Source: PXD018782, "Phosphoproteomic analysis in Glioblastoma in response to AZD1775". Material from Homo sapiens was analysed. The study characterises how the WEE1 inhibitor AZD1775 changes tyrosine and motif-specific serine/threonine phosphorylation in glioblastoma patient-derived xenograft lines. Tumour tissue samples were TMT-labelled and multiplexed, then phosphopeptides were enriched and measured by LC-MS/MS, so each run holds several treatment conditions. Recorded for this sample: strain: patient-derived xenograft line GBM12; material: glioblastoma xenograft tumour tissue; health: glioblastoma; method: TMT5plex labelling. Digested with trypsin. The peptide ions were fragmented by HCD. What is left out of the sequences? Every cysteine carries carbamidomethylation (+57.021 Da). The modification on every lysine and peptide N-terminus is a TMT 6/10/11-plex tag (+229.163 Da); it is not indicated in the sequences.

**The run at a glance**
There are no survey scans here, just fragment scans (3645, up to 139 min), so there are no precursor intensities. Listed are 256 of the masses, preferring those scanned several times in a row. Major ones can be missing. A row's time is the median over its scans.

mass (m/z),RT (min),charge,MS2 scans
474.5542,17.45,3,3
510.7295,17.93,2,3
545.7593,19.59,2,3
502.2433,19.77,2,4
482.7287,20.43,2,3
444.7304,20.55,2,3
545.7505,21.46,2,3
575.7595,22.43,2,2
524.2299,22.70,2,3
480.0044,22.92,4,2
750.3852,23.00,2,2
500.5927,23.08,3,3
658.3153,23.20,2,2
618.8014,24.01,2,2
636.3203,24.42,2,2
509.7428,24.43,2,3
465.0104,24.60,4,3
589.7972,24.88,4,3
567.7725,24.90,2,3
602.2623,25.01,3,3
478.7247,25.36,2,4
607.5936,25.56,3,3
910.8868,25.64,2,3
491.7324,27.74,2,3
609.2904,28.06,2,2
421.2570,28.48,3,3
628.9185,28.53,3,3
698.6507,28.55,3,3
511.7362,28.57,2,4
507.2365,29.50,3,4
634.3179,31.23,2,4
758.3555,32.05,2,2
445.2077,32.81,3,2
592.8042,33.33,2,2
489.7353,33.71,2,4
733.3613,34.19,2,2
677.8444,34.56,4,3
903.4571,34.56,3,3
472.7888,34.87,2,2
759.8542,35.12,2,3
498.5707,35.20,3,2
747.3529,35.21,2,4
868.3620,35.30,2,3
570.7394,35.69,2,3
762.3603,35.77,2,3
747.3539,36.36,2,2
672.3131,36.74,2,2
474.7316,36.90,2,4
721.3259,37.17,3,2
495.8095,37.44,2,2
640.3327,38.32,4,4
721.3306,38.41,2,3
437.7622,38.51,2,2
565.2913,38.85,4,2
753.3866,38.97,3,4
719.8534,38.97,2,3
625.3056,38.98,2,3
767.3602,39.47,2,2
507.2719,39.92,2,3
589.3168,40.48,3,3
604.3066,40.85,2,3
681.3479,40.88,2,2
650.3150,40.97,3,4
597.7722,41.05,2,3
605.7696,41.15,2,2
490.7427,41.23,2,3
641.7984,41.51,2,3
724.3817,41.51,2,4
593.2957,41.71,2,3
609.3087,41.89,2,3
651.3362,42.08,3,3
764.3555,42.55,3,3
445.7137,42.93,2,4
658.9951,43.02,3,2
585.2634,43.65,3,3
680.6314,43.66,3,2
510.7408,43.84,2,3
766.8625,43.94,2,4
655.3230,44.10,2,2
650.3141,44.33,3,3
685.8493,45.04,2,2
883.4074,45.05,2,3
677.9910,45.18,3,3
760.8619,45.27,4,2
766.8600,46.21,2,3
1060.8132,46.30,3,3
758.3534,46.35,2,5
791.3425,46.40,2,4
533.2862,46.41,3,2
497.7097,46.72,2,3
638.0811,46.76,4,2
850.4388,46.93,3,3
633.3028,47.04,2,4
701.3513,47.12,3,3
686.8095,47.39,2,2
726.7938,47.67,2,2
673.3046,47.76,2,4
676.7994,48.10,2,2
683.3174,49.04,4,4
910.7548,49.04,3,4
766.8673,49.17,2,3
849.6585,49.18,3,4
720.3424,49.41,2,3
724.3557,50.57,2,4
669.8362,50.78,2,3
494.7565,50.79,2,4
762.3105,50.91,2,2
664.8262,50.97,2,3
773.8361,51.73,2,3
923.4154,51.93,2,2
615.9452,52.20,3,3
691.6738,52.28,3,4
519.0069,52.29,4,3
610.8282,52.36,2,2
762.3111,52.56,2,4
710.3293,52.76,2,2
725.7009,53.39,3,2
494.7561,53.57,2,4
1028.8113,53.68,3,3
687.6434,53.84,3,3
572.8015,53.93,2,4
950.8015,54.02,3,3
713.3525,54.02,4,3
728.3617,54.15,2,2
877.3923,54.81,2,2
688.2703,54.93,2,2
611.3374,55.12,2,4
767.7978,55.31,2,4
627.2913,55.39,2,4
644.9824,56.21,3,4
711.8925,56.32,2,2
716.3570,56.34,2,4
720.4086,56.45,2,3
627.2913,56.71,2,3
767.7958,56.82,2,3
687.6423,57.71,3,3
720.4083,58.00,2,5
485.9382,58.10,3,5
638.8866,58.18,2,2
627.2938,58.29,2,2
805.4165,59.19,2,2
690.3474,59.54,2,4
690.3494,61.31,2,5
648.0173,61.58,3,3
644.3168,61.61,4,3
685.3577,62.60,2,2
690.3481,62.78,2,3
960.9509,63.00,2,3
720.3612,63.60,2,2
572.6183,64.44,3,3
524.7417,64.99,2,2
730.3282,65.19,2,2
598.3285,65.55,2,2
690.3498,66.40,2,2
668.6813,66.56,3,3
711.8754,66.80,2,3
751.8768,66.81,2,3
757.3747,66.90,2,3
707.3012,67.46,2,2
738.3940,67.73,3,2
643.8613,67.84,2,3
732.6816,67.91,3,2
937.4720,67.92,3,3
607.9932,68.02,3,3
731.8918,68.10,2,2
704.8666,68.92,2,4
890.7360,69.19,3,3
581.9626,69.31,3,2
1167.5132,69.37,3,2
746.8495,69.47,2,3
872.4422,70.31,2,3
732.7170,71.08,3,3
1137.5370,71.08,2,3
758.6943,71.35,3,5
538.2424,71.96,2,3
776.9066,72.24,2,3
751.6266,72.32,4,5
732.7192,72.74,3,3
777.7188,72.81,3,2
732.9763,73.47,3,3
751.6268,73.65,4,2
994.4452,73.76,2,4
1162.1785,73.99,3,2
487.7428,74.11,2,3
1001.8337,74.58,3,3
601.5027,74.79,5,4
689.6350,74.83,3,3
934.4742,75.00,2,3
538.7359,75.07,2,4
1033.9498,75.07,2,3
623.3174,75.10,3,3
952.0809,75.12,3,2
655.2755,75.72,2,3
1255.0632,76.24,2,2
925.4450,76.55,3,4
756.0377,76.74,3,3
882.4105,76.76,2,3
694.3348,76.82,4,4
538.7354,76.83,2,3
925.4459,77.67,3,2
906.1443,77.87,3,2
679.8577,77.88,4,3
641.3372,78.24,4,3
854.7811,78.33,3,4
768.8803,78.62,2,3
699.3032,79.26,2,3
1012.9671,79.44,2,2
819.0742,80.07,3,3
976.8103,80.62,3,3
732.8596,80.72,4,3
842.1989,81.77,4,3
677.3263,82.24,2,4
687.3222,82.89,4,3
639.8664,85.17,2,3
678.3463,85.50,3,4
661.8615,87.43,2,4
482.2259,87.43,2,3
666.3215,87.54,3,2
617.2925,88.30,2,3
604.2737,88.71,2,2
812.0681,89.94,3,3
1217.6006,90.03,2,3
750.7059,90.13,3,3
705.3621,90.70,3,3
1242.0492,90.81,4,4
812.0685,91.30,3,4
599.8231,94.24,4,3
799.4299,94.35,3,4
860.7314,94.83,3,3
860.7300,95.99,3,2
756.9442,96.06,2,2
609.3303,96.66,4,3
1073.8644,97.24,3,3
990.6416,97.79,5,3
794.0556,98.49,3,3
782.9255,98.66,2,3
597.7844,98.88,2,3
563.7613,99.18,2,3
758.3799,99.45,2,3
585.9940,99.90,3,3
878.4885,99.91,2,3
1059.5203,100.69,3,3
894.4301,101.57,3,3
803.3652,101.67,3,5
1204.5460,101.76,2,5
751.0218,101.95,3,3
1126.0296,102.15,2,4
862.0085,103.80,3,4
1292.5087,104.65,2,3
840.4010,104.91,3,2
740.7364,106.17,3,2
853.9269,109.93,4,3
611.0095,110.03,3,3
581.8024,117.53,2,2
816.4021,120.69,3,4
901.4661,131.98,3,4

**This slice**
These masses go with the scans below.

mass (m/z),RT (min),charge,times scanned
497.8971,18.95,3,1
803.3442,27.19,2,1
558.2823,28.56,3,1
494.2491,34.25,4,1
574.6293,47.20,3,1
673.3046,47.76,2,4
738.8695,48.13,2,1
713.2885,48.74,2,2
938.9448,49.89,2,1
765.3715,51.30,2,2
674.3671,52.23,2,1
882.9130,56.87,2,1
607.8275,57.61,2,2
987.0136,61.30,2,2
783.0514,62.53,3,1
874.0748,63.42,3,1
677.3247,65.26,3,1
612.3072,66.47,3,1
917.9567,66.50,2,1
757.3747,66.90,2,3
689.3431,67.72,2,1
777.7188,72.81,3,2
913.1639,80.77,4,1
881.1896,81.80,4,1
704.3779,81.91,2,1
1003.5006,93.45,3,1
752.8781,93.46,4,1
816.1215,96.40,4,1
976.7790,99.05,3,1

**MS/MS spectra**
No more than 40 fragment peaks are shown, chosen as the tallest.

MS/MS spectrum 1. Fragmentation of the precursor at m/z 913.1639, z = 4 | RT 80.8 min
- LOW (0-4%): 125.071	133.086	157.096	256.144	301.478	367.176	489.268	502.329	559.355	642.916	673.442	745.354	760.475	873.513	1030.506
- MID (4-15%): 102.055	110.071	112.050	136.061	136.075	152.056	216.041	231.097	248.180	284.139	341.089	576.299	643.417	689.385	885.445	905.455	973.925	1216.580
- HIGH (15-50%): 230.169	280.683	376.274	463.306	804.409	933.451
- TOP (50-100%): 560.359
Suggested sequence: MQSLDEPWTEEEGDGSDHPY(ph)YNSIPSK, toss-up or MQSLDEPWTEEEGDGSDHPYY(ph)NSIPSK, long shot
Localization is not certain.
Peak labels (best match):
* 560.359 = y3
* 933.451 = b6
* 804.409 = b5
* 280.683 = y3²⁺
* 463.306 = y2
* 376.274 = y1
* 230.169 = whole tag
* 136.075 = immonium Y
* 689.385 = b4
* 284.139 = int(PW)
* 576.299 = b3
* 905.455 = a6
* 102.055 = immonium E
* 341.089 = int(PY(ph))
* 110.071 = immonium H
* 231.097 = int(TE)
* 216.041 = immonium Y(ph)
* 1216.580 = b8
* 489.268 = b2
* 760.475 = y5
* 256.144 = int(PW-CO)
* 1030.506 = b7
* 673.442 = y4

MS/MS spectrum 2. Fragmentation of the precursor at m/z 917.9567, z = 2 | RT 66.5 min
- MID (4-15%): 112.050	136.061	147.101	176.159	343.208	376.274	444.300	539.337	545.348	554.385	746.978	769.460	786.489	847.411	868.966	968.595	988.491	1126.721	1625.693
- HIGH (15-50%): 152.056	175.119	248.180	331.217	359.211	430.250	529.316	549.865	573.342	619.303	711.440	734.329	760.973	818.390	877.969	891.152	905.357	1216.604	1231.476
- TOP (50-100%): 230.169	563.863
Suggested sequence: EAVCEVALDY(ph)K, near certain
Peak labels:
* 230.169 = whole tag
* 331.217 = a1
* 619.303 = y2
* 818.390 = b5
* 430.250 = b2
* 359.211 = b1
* 529.316 = b3
* 1216.604 = b9
* 734.329 = y3
* 376.274 = y1
* 988.491 = b7
* 847.411 = y4
* 868.966 = precursor-H3PO4²⁺

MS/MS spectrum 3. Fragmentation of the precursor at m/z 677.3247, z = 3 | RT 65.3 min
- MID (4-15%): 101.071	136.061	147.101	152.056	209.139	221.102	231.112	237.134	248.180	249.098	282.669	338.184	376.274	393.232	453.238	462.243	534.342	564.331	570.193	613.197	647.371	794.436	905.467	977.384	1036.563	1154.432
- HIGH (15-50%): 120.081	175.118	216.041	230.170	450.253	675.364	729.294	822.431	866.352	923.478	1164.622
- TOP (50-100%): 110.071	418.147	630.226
Suggested sequence: YGPQFTLQHVPDY(ph)R, very likely
Peak labels:
* 418.147 = y2
* 110.071 = immonium H
* 630.226 = y4
* 675.364 = b4
* 120.081 = immonium F
* 450.253 = b2
* 230.170 = whole tag
* 923.478 = b6
* 822.431 = b5
* 729.294 = y5
* 1164.622 = b8
* 866.352 = y6
* 216.041 = immonium Y(ph)
* 175.118 = y1
* 209.139 = int(HV-CO)
* 237.134 = int(HV)
* 905.467 = b6-H2O
* 977.384 = y7-NH3
* 647.371 = a4
* 1036.563 = b7
* 794.436 = a5
* 393.232 = b1
* 101.071 = immonium Q
* 613.197 = y4-NH3
* 462.243 = int(QHVP)

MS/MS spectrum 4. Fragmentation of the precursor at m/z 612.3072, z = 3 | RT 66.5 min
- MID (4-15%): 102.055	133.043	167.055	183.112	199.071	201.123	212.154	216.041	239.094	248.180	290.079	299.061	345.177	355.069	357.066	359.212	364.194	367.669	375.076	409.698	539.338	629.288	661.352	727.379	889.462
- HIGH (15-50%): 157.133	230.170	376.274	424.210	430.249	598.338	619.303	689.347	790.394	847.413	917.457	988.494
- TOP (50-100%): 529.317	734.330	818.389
The same neutral mass as scan 2, at another charge and at about the same time. Shared peaks include scan 2's b2, b3, b5, b7, y1, y2, y3 and y4.
Suggested sequence: EAVCEVALDY(ph)K, near certain
Peak labels:
* 818.389 = b5
* 734.330 = y3
* 529.317 = b3
* 619.303 = y2
* 689.347 = b4
* 847.413 = y4
* 376.274 = y1
* 917.457 = b6
* 430.249 = b2
* 230.170 = whole tag
* 790.394 = a5
* 424.210 = y4²⁺
* 988.494 = b7
* 133.043 = immonium C(cam)
* 102.055 = immonium E
* 290.079 = int(CE)
* 359.212 = b1
* 367.669 = y3²⁺
* 889.462 = a6
* 216.041 = immonium Y(ph)
* 661.352 = a4

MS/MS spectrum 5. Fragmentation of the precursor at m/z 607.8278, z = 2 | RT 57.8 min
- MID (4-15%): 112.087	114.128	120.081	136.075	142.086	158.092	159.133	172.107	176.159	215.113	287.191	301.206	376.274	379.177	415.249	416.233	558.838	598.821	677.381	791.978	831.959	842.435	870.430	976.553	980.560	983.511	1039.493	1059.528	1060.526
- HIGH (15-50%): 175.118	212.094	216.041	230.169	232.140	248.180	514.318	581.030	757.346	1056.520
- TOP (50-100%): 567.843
Suggested sequence: GQVY(ph)ILGR, near certain
Peak labels:
* 230.169 = whole tag
* 757.346 = b4
* 216.041 = immonium Y(ph)
* 514.318 = b3
* 175.118 = y1
* 232.140 = y2
* 870.430 = b5
* 598.821 = precursor-H2O²⁺
* 558.838 = precursor-H3PO4²⁺
* 158.092 = y1-NH3
* 415.249 = b2
* 215.113 = y2-NH3
* 842.435 = a5
* 112.087 = immonium R-NH3
* 983.511 = b6
* 287.191 = b1
* 136.075 = immonium Y

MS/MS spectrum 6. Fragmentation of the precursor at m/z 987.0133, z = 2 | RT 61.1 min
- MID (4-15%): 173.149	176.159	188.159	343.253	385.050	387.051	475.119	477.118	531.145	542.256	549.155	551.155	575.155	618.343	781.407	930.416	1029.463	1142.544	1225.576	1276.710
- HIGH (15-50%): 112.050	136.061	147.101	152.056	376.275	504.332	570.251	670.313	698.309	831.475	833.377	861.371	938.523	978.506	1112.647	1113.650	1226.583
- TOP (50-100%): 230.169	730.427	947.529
Suggested sequence: PY(ph)QYPALTPEQK, very likely
Peak labels:
* 230.169 = whole tag
* 730.427 = y4
* 1113.650 = y8 13C
* 861.371 = b4
* 698.309 = b3
* 833.377 = a4
* 1112.647 = y8
* 504.332 = y2
* 376.275 = y1
* 670.313 = a3
* 831.475 = y5
* 570.251 = b2
* 1142.544 = b7
* 1029.463 = b6
* 1225.576 = b8-H2O
* 542.256 = a2

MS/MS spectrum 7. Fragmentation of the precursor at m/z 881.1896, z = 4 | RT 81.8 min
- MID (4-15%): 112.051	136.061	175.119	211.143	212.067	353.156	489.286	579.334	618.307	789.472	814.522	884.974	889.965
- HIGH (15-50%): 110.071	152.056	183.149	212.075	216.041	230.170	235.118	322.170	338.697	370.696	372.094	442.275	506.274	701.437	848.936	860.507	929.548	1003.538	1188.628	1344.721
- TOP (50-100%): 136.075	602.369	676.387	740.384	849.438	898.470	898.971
Suggested sequence: TTGIVLDSGDGVTHNVPIY(ph)EGYALPHAIM(ox)R, toss-up or TTGIVLDSGDGVTHNVPIYEGY(ph)ALPHAIM(ox)R, toss-up
Localization is not certain.
Peak labels (best match):
* 676.387 = y6-CH4SO
* 898.971 = b16²⁺ 13C
* 740.384 = y6
* 898.470 = b16²⁺
* 136.075 = immonium Y
* 849.438 = b15²⁺ 13C
* 602.369 = b4
* 848.936 = b15²⁺
* 701.437 = b5
* 110.071 = immonium H
* 370.696 = y6²⁺
* 929.548 = b7
* 235.118 = int(PH)
* 216.041 = immonium Y(ph)
* 442.275 = y4-CH4SO
* 322.170 = y5²⁺
* 506.274 = y4
* 183.149 = int(PI-CO)
* 1188.628 = b10
* 338.697 = y6-CH4SO²⁺
* 1003.538 = b18²⁺
* 1344.721 = b12
* 230.170 = whole tag
* 860.507 = y8-CH4SO
* 489.286 = b3
* 353.156 = int(THN)
* 814.522 = b6
* 889.965 = b16-NH3²⁺
* 579.334 = y5-CH4SO
* 789.472 = y7-CH4SO
* 175.119 = y1
* 211.143 = int(PI)

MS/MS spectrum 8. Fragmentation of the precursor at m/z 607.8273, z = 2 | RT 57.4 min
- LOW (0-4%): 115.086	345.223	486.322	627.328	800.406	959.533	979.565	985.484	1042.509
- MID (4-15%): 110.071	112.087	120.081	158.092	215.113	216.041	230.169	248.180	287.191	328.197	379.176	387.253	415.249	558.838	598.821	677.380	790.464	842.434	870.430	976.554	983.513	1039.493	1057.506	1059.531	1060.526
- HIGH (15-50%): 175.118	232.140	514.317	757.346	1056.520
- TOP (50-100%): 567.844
The same precursor as scan 5 and at about the same time. The peaks in common include that scan's b1, b2, b3, b4, b5, b6, y1 and y2.
Suggested sequence: GQVY(ph)ILGR, near certain
Peak labels:
* 757.346 = b4
* 175.118 = y1
* 514.317 = b3
* 232.140 = y2
* 216.041 = immonium Y(ph)
* 870.430 = b5
* 230.169 = whole tag
* 598.821 = precursor-H2O²⁺
* 842.434 = a5
* 415.249 = b2
* 158.092 = y1-NH3
* 558.838 = precursor-H3PO4²⁺
* 112.087 = immonium R-NH3
* 287.191 = b1
* 215.113 = y2-NH3
* 983.513 = b6
* 328.197 = y3-NH3
* 387.253 = a2
* 486.322 = a3
* 345.223 = y3
* 800.406 = y6

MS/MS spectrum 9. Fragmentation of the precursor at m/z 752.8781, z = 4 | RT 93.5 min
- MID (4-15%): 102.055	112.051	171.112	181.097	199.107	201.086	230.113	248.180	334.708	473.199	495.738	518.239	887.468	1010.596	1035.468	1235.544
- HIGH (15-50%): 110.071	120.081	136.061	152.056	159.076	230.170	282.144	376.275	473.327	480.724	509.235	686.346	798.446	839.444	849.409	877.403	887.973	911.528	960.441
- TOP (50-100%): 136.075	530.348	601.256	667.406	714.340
Suggested sequence: Y(ph)QLYTGAEPTTSEFTVLMHGPK, near certain
Peak labels:
* 714.340 = b3
* 530.348 = y3
* 136.075 = immonium Y
* 601.256 = b2
* 667.406 = y4
* 473.327 = y2
* 877.403 = b4
* 911.528 = y6
* 798.446 = y5
* 686.346 = a3
* 230.170 = whole tag
* 376.275 = y1
* 110.071 = immonium H
* 159.076 = int(TG)
* 120.081 = immonium F
* 960.441 = b5-H2O
* 849.409 = a4
* 230.113 = int(TGA)
* 199.107 = int(PT)
* 171.112 = int(PT-CO)
* 181.097 = int(PT-H2O)
* 102.055 = immonium E
* 887.468 = y14²⁺
* 473.199 = b1
* 1235.544 = b8
* 201.086 = int(AE)
* 1035.468 = b6
* 1010.596 = y7

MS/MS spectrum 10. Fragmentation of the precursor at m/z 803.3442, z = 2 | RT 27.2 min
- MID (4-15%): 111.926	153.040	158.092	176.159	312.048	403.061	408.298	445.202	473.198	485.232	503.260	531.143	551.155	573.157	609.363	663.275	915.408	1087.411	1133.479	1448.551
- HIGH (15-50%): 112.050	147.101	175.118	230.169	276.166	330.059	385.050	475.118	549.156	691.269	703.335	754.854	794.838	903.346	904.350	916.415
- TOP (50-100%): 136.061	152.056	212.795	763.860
Suggested sequence: Y(ph)SMPDNSPETR, near certain
Peak labels:
* 703.335 = y6
* 230.169 = whole tag
* 276.166 = y2
* 175.118 = y1
* 904.350 = b5 13C
* 691.269 = b3
* 903.346 = b5
* 663.275 = a3
* 473.198 = b1
* 485.232 = y4-NH3
* 158.092 = y1-NH3
* 915.408 = y8
* 445.202 = a1
* 1133.479 = y10

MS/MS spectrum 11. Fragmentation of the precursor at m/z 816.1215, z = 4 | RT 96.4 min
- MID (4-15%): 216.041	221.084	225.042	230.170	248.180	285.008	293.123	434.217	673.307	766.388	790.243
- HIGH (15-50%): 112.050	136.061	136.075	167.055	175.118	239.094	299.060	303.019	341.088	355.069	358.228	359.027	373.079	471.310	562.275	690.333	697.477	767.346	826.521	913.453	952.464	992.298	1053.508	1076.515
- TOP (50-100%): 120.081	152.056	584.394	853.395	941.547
Suggested sequence: QLIIEDPYY(ph)GNDSDFETVYQQCVR, toss-up or QLIIEDPY(ph)YGNDSDFETVYQQCVR, toss-up or QLIIEDPYYGNDS(ph)DFETVYQQCVR, long shot
Localization is not certain.
Peak labels (best match):
* 853.395 = y6
* 941.547 = b6
* 584.394 = b3
* 120.081 = immonium F
* 697.477 = b4
* 471.310 = b2
* 136.075 = immonium Y
* 358.228 = b1
* 826.521 = b5
* 690.333 = y5
* 175.118 = y1
* 1053.508 = y8
* 562.275 = y4
* 952.464 = y7
* 434.217 = y3
* 790.243 = int(PYY(ph)GND)
* 216.041 = immonium Y(ph)
* 673.307 = y5-NH3
* 230.170 = whole tag

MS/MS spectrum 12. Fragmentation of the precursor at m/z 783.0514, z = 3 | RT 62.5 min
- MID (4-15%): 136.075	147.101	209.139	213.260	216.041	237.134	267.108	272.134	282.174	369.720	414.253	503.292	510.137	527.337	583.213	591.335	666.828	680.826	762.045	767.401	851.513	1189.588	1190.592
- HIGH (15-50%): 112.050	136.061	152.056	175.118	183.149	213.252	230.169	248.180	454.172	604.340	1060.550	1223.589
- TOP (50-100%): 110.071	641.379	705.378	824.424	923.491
Suggested sequence: M(ox)TINPIY(ph)EHVGYTTLNR, near certain
Peak labels:
* 824.424 = y7
* 110.071 = immonium H
* 641.379 = b4-CH4SO
* 705.378 = b4
* 923.491 = y8
* 175.118 = y1
* 454.172 = int(PIY(ph))
* 1060.550 = y9
* 230.169 = whole tag
* 604.340 = y5
* 1223.589 = b8-CH4SO
* 527.337 = b3-CH4SO
* 851.513 = b6-CH4SO
* 414.253 = b2-CH4SO
* 767.401 = y6
* 216.041 = immonium Y(ph)
* 1190.592 = y10 13C
* 583.213 = int(PIY(ph)E)
* 1189.588 = y10
* 209.139 = int(HV-CO)
* 591.335 = b3
* 267.108 = int(EH)
* 272.134 = y2-NH3
* 510.137 = int(Y(ph)EH)
* 237.134 = int(HV)
* 136.075 = immonium Y
* 503.292 = y4

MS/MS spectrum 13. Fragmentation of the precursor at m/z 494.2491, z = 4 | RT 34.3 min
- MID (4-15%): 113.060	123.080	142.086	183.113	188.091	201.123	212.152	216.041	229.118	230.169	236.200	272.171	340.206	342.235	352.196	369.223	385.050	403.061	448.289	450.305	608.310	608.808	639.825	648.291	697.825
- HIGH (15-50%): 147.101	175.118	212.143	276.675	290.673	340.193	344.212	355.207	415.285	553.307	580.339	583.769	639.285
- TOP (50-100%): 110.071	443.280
Suggested sequence: NVHVEVY(ph)DRPSPPR, near certain
Peak labels:
* 110.071 = immonium H
* 443.280 = b2
* 344.212 = b1
* 290.673 = b3²⁺
* 639.285 = y10-H2O²⁺
* 415.285 = a2
* 355.207 = y6²⁺
* 553.307 = y5
* 583.769 = y9²⁺
* 580.339 = b3
* 175.118 = y1
* 697.825 = y11²⁺
* 201.123 = int(VE-CO)
* 369.223 = y3
* 230.169 = whole tag
* 648.291 = y10²⁺
* 229.118 = int(VE)
* 352.196 = y3-NH3
* 216.041 = immonium Y(ph)
* 340.206 = b4²⁺
* 272.171 = y2

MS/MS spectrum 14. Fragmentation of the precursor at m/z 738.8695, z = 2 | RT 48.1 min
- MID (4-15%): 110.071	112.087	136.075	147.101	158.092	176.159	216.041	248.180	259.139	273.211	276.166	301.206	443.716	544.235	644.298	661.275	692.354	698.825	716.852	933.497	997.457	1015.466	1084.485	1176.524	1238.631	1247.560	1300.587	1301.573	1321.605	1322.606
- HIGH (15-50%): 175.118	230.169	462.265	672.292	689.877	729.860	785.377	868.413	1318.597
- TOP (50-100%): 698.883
Suggested sequence: AY(ph)GALTESVTR, near certain
Peak labels:
* 175.118 = y1
* 230.169 = whole tag
* 729.860 = precursor-H2O²⁺
* 462.265 = y4
* 689.877 = precursor-H3PO4²⁺
* 785.377 = b5
* 672.292 = b4
* 868.413 = b6-H2O
* 259.139 = y2-NH3
* 1084.485 = b8-H2O
* 301.206 = b1
* 933.497 = y9
* 273.211 = a1
* 158.092 = y1-NH3
* 997.457 = b7-H2O
* 692.354 = y6
* 1176.524 = y10
* 1015.466 = b7
* 112.087 = immonium R-NH3
* 136.075 = immonium Y
* 276.166 = y2
* 644.298 = a4
* 544.235 = b2
* 216.041 = immonium Y(ph)

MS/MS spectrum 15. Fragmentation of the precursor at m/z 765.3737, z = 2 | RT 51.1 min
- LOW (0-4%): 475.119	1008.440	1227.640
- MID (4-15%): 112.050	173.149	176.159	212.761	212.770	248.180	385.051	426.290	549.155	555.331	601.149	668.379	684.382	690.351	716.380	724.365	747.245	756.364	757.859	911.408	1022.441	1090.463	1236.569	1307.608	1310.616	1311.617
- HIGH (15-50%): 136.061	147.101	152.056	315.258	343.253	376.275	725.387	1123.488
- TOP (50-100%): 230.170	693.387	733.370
Suggested sequence: IM(ox)EY(ph)YEK, very likely or IM(ox)EYY(ph)EK, long shot
Localization is not certain.
Peak labels (best match):
* 733.370 = precursor-CH4SO²⁺
* 230.170 = whole tag
* 315.258 = a1
* 343.253 = b1
* 376.275 = y1
* 1123.488 = y6-CH4SO
* 716.380 = precursor-H3PO4²⁺
* 756.364 = precursor-H2O²⁺
* 668.379 = y3
* 1022.441 = y5-H2O
* 911.408 = y4
* 555.331 = b3-CH4SO
* 426.290 = b2-CH4SO
* 1090.463 = b6-CH4SO

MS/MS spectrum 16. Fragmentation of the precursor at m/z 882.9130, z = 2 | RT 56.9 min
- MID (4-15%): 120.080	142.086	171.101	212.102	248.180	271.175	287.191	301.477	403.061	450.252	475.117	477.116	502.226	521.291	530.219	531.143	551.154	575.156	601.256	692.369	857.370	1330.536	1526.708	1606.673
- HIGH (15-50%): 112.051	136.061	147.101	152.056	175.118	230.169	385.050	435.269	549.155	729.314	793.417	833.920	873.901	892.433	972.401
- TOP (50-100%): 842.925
Suggested sequence: GY(ph)AQQDTQEFLR, near certain
Peak labels:
* 793.417 = y6
* 175.118 = y1
* 833.920 = precursor-H3PO4²⁺
* 972.401 = b6
* 230.169 = whole tag
* 435.269 = y3
* 873.901 = precursor-H2O²⁺
* 729.314 = b4
* 530.219 = b2
* 287.191 = b1
* 857.370 = b5
* 120.080 = immonium F
* 601.256 = b3
* 271.175 = y2-NH3
* 1330.536 = b9
* 502.226 = a2
* 692.369 = y5

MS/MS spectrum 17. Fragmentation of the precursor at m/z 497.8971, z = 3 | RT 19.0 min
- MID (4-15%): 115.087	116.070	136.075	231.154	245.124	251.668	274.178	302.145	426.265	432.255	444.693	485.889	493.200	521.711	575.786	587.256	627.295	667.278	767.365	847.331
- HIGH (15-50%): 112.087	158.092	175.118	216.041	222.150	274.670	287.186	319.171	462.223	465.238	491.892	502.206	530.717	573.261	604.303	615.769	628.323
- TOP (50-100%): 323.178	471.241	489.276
Suggested sequence: GRSDY(ph)DGIGSR, near certain
Peak labels:
* 323.178 = b4²⁺
* 489.276 = y5
* 502.206 = b6²⁺
* 319.171 = y3
* 491.892 = precursor-H2O³⁺
* 175.118 = y1
* 216.041 = immonium Y(ph)
* 530.717 = b7²⁺
* 628.323 = b4-NH3
* 465.238 = precursor-H3PO4³⁺
* 158.092 = y1-NH3
* 222.150 = b2²⁺
* 615.769 = b9²⁺
* 604.303 = y6
* 112.087 = immonium R-NH3
* 847.331 = y7
* 432.255 = y4
* 302.145 = y3-NH3
* 444.693 = b5²⁺
* 587.256 = b8²⁺
* 493.200 = b6-H2O²⁺
* 521.711 = b7-H2O²⁺
* 136.075 = immonium Y
* 426.265 = b2-NH3
* 245.124 = y2-NH3

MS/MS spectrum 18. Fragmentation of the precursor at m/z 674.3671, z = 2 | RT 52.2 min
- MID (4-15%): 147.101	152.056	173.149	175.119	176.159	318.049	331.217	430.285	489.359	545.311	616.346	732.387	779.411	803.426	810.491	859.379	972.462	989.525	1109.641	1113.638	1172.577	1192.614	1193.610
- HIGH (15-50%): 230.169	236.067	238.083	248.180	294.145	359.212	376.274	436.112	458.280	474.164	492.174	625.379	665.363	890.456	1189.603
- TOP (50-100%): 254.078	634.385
Suggested sequence: EVSAY(ph)IK, near certain
Peak labels:
* 230.169 = whole tag
* 359.212 = b1
* 376.274 = y1
* 625.379 = precursor-H3PO4²⁺
* 665.363 = precursor-H2O²⁺
* 458.280 = b2
* 890.456 = y5
* 545.311 = b3
* 331.217 = a1
* 859.379 = b5
* 430.285 = a2
* 616.346 = b4
* 489.359 = y2
* 989.525 = y6
* 803.426 = y4
* 972.462 = b6
* 732.387 = y3

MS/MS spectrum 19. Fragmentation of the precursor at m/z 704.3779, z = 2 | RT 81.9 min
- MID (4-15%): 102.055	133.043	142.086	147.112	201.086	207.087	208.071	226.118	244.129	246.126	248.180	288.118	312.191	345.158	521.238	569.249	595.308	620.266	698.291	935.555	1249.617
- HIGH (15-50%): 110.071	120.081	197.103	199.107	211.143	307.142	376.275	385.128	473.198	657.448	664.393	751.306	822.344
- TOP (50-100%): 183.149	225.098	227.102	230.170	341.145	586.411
Suggested sequence: Y(ph)FMAPLK, near certain
Peak labels:
* 586.411 = y3
* 230.170 = whole tag
* 120.081 = immonium F
* 822.344 = b4
* 376.275 = y1
* 751.306 = b3
* 473.198 = b1
* 657.448 = y4
* 620.266 = b2
* 935.555 = y6

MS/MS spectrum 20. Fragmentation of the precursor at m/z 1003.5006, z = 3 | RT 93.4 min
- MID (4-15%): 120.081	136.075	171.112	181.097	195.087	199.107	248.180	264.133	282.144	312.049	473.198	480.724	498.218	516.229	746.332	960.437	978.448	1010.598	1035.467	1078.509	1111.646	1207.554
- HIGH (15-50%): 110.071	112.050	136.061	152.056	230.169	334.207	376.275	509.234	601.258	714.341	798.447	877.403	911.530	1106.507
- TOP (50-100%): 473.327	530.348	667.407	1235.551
The same neutral mass as scan 9, in a different charge state and at about the same time. Shared peaks include scan 9's b8, y1, y2, y3, y4, y5, y6 and y7.
Suggested sequence: Y(ph)QLYTGAEPTTSEFTVLMHGPK, near certain
Peak labels:
* 530.348 = y3
* 1235.551 = b8
* 667.407 = y4
* 473.327 = y2
* 911.530 = y6
* 334.207 = y4²⁺
* 877.403 = b4
* 798.447 = y5
* 376.275 = y1
* 110.071 = immonium H
* 1106.507 = b7
* 714.341 = b3
* 230.169 = whole tag
* 601.258 = b2
* 960.437 = b5-H2O
* 136.075 = immonium Y
* 473.198 = b1
* 1035.467 = b6
* 120.081 = immonium F
* 978.448 = b5
* 181.097 = int(PT-H2O)
* 1010.598 = y7
* 1111.646 = y8
* 516.229 = int(PTTSE)
* 195.087 = int(HG)
* 1078.509 = a7
* 199.107 = int(PT)
* 1207.554 = a8
* 171.112 = int(PT-CO)

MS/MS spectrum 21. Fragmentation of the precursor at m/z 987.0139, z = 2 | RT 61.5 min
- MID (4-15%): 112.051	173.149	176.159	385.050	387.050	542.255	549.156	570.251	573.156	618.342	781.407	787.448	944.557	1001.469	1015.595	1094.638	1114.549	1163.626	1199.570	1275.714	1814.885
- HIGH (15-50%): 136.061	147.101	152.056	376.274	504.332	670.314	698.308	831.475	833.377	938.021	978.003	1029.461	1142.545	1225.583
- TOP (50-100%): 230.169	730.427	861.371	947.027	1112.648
The same precursor as scan 6 and at about the same time. Shared peaks include that scan's b4, b6, b7, y1, y2, y4, y5 and y8.
Suggested sequence: PY(ph)QYPALTPEQK, near certain
Peak labels:
* 730.427 = y4
* 230.169 = whole tag
* 1112.648 = y8
* 861.371 = b4
* 698.308 = b3
* 833.377 = a4
* 376.274 = y1
* 504.332 = y2
* 938.021 = precursor-H3PO4²⁺
* 831.475 = y5
* 1225.583 = b8-H2O
* 1142.545 = b7
* 670.314 = a3
* 1029.461 = b6
* 978.003 = precursor-H2O²⁺
* 1275.714 = y9
* 570.251 = b2
* 944.557 = y6
* 1114.549 = a7
* 542.255 = a2
* 1094.638 = y8-H2O
* 1015.595 = y7
* 1001.469 = a6

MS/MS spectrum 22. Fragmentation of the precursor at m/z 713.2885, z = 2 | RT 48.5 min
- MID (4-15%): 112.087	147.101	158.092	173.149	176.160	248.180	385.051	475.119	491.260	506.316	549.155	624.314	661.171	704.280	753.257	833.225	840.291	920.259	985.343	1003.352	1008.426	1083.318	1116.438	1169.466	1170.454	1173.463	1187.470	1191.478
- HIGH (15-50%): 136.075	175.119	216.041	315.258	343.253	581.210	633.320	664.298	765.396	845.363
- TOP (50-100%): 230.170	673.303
Suggested sequence: IYSGDY(ph)Y(ph)R, toss-up or IY(ph)SGDYY(ph)R, long shot or IYS(ph)GDYY(ph)R, long shot
Localization is not certain.
Peak labels (best match):
* 230.170 = whole tag
* 216.041 = immonium Y(ph)
* 664.298 = precursor-H3PO4²⁺
* 175.119 = y1
* 343.253 = b1
* 315.258 = a1
* 765.396 = b5
* 136.075 = immonium Y
* 1083.318 = y7
* 506.316 = b2
* 1008.426 = b6
* 704.280 = precursor-H2O²⁺
* 158.092 = y1-NH3
* 661.171 = y3
* 112.087 = immonium R-NH3
* 920.259 = y6
* 833.225 = y5

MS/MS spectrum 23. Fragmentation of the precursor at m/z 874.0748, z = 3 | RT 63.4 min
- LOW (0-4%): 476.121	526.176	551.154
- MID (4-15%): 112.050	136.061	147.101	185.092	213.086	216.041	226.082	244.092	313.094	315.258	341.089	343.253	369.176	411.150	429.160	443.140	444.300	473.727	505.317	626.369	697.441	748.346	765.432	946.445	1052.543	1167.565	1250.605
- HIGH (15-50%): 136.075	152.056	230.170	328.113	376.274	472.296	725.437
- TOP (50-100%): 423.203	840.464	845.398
Suggested sequence: IEPGVDPDDTYNETPY(ph)EK, near certain
Peak labels:
* 423.203 = y4²⁺
* 840.464 = b6
* 845.398 = y4
* 472.296 = b2
* 136.075 = immonium Y
* 230.170 = whole tag
* 376.274 = y1
* 725.437 = b5
* 328.113 = int(DPD)
* 748.346 = y3
* 505.317 = y2
* 343.253 = b1
* 473.727 = y5²⁺
* 946.445 = y5
* 626.369 = b4
* 697.441 = a5
* 213.086 = int(DP)
* 1167.565 = b9
* 1052.543 = b8
* 443.140 = int(DPDD)
* 341.089 = int(PY(ph))
* 369.176 = int(PGVD)
* 313.094 = int(PY(ph)-CO)
* 1250.605 = b10-H2O
* 226.082 = int(NE-H2O)
* 244.092 = int(NE)
* 216.041 = immonium Y(ph)
* 315.258 = a1
* 429.160 = int(PDDT)
* 185.092 = int(DP-CO)
* 444.300 = a2

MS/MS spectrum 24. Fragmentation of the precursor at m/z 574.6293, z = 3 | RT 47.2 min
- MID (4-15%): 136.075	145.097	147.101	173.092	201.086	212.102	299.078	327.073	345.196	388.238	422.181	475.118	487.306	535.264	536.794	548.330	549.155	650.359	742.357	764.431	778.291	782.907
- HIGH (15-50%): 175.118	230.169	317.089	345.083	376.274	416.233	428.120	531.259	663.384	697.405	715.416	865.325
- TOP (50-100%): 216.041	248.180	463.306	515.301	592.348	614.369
Suggested sequence: DAVVTY(ph)TAESK, near certain
Peak labels:
* 216.041 = immonium Y(ph)
* 614.369 = b4
* 463.306 = y2
* 515.301 = b3
* 592.348 = y3
* 230.169 = whole tag
* 376.274 = y1
* 416.233 = b2
* 715.416 = b5
* 697.405 = b5-H2O
* 345.083 = int(TY(ph))
* 663.384 = y4
* 317.089 = int(TY(ph)-CO)
* 173.092 = int(TA)
* 487.306 = a3
* 327.073 = int(TY(ph)-H2O)
* 145.097 = int(TA-CO)
* 345.196 = b1
* 388.238 = a2
* 764.431 = y5
* 136.075 = immonium Y
* 201.086 = int(AE)

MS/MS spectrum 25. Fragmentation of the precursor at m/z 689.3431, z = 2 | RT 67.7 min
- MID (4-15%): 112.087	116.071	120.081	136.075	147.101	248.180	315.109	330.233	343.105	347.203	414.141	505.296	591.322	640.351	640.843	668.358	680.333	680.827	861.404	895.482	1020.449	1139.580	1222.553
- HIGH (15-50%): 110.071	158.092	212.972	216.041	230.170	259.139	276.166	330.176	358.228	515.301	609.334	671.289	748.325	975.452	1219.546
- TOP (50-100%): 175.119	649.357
Suggested sequence: QFY(ph)INVER, near certain
Peak labels:
* 175.119 = y1
* 230.170 = whole tag
* 358.228 = b1
* 975.452 = b5
* 748.325 = b3
* 216.041 = immonium Y(ph)
* 259.139 = y4²⁺
* 158.092 = y1-NH3
* 112.087 = immonium R-NH3
* 861.404 = b4
* 505.296 = b2
* 680.827 = precursor-NH3²⁺
* 680.333 = precursor-H2O²⁺
* 120.081 = immonium F
* 1020.449 = y7
* 330.233 = a1
* 136.075 = immonium Y
* 640.351 = precursor-H3PO4²⁺

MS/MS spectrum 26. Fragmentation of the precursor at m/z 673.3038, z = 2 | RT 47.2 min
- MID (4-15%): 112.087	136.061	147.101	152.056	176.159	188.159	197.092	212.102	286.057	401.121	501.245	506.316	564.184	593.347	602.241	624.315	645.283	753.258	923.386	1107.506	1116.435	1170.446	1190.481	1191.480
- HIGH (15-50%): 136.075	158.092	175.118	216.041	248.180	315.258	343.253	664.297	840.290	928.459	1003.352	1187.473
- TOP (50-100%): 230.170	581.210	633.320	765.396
Suggested sequence: IYSGDYY(ph)R, likely or LYSGDYY(ph)R, long shot
Leucine and isoleucine cannot be told apart here.
Peak labels (best match):
* 230.170 = whole tag
* 765.396 = b5
* 581.210 = y3
* 175.118 = y1
* 343.253 = b1
* 216.041 = immonium Y(ph)
* 315.258 = a1
* 1003.352 = y7
* 136.075 = immonium Y
* 928.459 = b6
* 664.297 = precursor-H2O²⁺
* 158.092 = y1-NH3
* 840.290 = y6
* 506.316 = b2
* 401.121 = y2-NH3
* 564.184 = y3-NH3
* 112.087 = immonium R-NH3
* 624.315 = precursor-H3PO4²⁺
* 593.347 = b3
* 753.258 = y5

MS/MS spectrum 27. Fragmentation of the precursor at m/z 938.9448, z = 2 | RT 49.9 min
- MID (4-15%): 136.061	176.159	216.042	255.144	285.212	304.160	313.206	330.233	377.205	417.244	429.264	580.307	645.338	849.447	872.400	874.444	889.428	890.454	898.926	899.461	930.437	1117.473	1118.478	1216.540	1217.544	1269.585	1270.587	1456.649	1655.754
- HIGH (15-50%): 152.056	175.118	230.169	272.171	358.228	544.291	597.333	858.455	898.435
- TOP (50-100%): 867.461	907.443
Suggested sequence: QADTTQY(ph)VPM(ox)LER, very likely
Peak labels:
* 544.291 = b3
* 230.169 = whole tag
* 175.118 = y1
* 358.228 = b1
* 597.333 = y5-CH4SO
* 330.233 = a1
* 429.264 = b2
* 417.244 = y3
* 1118.478 = b7 13C
* 645.338 = b4
* 874.444 = b6
* 1117.473 = b7
* 1216.540 = b8
* 304.160 = y2
* 1269.585 = y10-CH4SO
* 216.042 = immonium Y(ph)

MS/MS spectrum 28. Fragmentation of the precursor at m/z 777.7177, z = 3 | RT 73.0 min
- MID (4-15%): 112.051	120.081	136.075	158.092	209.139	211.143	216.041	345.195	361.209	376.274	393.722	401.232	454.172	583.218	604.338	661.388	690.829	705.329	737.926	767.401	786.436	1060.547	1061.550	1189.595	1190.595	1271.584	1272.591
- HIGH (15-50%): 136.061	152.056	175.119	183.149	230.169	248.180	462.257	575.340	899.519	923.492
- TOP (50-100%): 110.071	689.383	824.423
Relative to scan 12, this peptide measures about 16.00 Da lighter. Shared peaks include that scan's y1, y5, y6, y7, y8, y9 and y10. Shifted by that mass: that scan's b3 to 575.340, b4 to 689.383.
Suggested sequence: MTINPIY(ph)EHVGYTTLNR, near certain
Peak labels:
* 689.383 = b4
* 110.071 = immonium H
* 824.423 = y7
* 923.492 = y8
* 230.169 = whole tag
* 175.119 = y1
* 462.257 = b2
* 575.340 = b3
* 183.149 = int(PI-CO)
* 899.519 = b6
* 136.075 = immonium Y
* 216.041 = immonium Y(ph)
* 454.172 = int(PIY(ph))
* 1272.591 = b8 13C
* 361.209 = b1
* 767.401 = y6
* 1271.584 = b8
* 604.338 = y5
* 1061.550 = y9 13C
* 661.388 = a4
* 211.143 = int(PI)
* 1060.547 = y9
* 158.092 = y1-NH3
* 786.436 = b5
* 583.218 = int(PIY(ph)E)
* 1189.595 = y10

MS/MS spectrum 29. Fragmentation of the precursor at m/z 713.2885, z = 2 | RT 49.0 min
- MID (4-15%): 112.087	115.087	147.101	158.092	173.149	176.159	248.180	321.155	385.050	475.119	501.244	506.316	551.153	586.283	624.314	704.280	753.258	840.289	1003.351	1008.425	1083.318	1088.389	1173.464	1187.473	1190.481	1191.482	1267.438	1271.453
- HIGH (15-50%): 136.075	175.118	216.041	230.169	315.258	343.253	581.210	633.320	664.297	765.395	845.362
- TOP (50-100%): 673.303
Suggested sequence: IY(ph)SGDY(ph)YR, likely or LY(ph)SGDY(ph)YR, long shot or IY(ph)SGDYY(ph)R, long shot
Peak labels (best match):
* 230.169 = whole tag
* 175.118 = y1
* 845.362 = b5
* 664.297 = precursor-H3PO4²⁺
* 216.041 = immonium Y(ph)
* 343.253 = b1
* 581.210 = y3
* 315.258 = a1
* 136.075 = immonium Y
* 158.092 = y1-NH3
* 704.280 = precursor-H2O²⁺
* 1083.318 = y7
* 840.289 = y6
* 586.283 = b2
* 1088.389 = b6
* 321.155 = y2-NH3
* 112.087 = immonium R-NH3
* 753.258 = y5

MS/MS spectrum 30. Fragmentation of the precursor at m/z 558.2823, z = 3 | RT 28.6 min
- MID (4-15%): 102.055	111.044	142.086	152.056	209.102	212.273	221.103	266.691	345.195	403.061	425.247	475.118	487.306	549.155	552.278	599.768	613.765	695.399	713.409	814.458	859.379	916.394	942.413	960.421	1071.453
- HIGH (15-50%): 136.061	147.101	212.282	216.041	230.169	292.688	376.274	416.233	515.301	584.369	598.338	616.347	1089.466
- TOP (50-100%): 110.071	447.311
Suggested sequence: DAVTY(ph)TEHAK, near certain
Peak labels:
* 447.311 = y2
* 110.071 = immonium H
* 376.274 = y1
* 292.688 = y3²⁺
* 216.041 = immonium Y(ph)
* 515.301 = b3
* 584.369 = y3
* 598.338 = b4-H2O
* 230.169 = whole tag
* 416.233 = b2
* 1089.466 = b7
* 616.347 = b4
* 345.195 = b1
* 942.413 = b6-H2O
* 859.379 = b5
* 102.055 = immonium E
* 552.278 = precursor-H2O³⁺
* 209.102 = int(HA)
* 960.421 = b6
* 814.458 = y5
* 713.409 = y4
* 695.399 = y4-H2O
* 613.765 = b8²⁺
* 1071.453 = b7-H2O
* 487.306 = a3

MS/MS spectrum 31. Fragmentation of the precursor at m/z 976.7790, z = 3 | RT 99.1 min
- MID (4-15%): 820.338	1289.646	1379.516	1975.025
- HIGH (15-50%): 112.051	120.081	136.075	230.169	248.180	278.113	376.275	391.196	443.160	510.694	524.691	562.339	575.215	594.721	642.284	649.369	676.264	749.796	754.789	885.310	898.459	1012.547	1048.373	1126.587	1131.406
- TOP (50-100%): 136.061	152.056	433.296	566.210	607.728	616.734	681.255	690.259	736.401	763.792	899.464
Suggested sequence: CHDY(ph)YTTEFLYNLYSSEGK, near certain
Peak labels:
* 690.259 = b8²⁺
* 736.401 = y5
* 433.296 = y2
* 616.734 = b7-H2O²⁺
* 763.792 = b9²⁺
* 899.464 = y6
* 681.255 = b8-H2O²⁺
* 566.210 = b6-H2O²⁺
* 575.215 = b6²⁺
* 649.369 = y4
* 230.169 = whole tag
* 1048.373 = b5
* 443.160 = b4²⁺
* 562.339 = y3
* 136.075 = immonium Y
* 524.691 = b5²⁺
* 642.284 = b3
* 120.081 = immonium F
* 1012.547 = y7
* 885.310 = b4
* 376.275 = y1
* 278.113 = int(YN)
* 391.196 = int(LYN)
* 1126.587 = y8
* 1131.406 = b6-H2O
* 754.789 = b9-H2O²⁺
* 1289.646 = y9
* 1379.516 = b8
* 820.338 = b10²⁺

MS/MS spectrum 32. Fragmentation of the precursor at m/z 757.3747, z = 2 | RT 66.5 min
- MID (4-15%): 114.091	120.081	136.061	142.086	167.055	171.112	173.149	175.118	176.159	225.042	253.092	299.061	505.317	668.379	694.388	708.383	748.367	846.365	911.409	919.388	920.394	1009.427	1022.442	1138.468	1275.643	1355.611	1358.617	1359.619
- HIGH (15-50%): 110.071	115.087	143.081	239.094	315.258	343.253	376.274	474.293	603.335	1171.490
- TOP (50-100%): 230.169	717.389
Relative to scan 15, this peptide measures about 16.00 Da lighter. Recurring here: that scan's b1, y1, y3 and y4.
Suggested sequence: IMEY(ph)YEK, near certain
Peak labels:
* 230.169 = whole tag
* 343.253 = b1
* 376.274 = y1
* 315.258 = a1
* 1171.490 = y6
* 474.293 = b2
* 603.335 = b3
* 708.383 = precursor-H3PO4²⁺
* 668.379 = y3
* 748.367 = precursor-H2O²⁺
* 846.365 = b4
* 505.317 = y2
* 1138.468 = b6
* 1009.427 = b5
* 911.409 = y4
* 1022.442 = y5-H2O

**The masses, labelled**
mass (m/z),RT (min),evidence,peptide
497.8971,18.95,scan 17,GRSDY(ph)DGIGSR
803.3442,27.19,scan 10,Y(ph)SMPDNSPETR
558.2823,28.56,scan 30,DAVTY(ph)TEHAK
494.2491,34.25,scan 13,NVHVEVY(ph)DRPSPPR
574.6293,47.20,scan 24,DAVVTY(ph)TAESK
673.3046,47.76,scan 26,IYSGDYY(ph)R (I or L uncertain)
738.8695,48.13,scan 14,AY(ph)GALTESVTR
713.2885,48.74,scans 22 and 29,IY(ph)SGDY(ph)YR (site uncertain)
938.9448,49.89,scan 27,QADTTQY(ph)VPM(ox)LER
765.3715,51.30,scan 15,IM(ox)EY(ph)YEK (site uncertain)
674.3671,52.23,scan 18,EVSAY(ph)IK
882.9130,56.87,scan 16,GY(ph)AQQDTQEFLR
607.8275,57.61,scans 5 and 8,GQVY(ph)ILGR
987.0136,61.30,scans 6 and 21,PY(ph)QYPALTPEQK
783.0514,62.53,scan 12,M(ox)TINPIY(ph)EHVGYTTLNR
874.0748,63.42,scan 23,IEPGVDPDDTYNETPY(ph)EK
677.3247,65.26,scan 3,YGPQFTLQHVPDY(ph)R
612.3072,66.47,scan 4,EAVCEVALDY(ph)K
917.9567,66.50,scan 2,EAVCEVALDY(ph)K
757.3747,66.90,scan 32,IMEY(ph)YEK
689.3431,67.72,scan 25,QFY(ph)INVER
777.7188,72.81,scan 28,MTINPIY(ph)EHVGYTTLNR
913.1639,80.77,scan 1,MQSLDEPWTEEEGDGSDHPY(ph)YNSIPSK (site uncertain)
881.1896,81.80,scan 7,TTGIVLDSGDGVTHNVPIY(ph)EGYALPHAIM(ox)R (site uncertain)
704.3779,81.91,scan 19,Y(ph)FMAPLK
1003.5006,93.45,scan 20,Y(ph)QLYTGAEPTTSEFTVLMHGPK
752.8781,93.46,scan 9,Y(ph)QLYTGAEPTTSEFTVLMHGPK
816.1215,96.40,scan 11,QLIIEDPYY(ph)GNDSDFETVYQQCVR (site uncertain)
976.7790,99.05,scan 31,CHDY(ph)YTTEFLYNLYSSEGK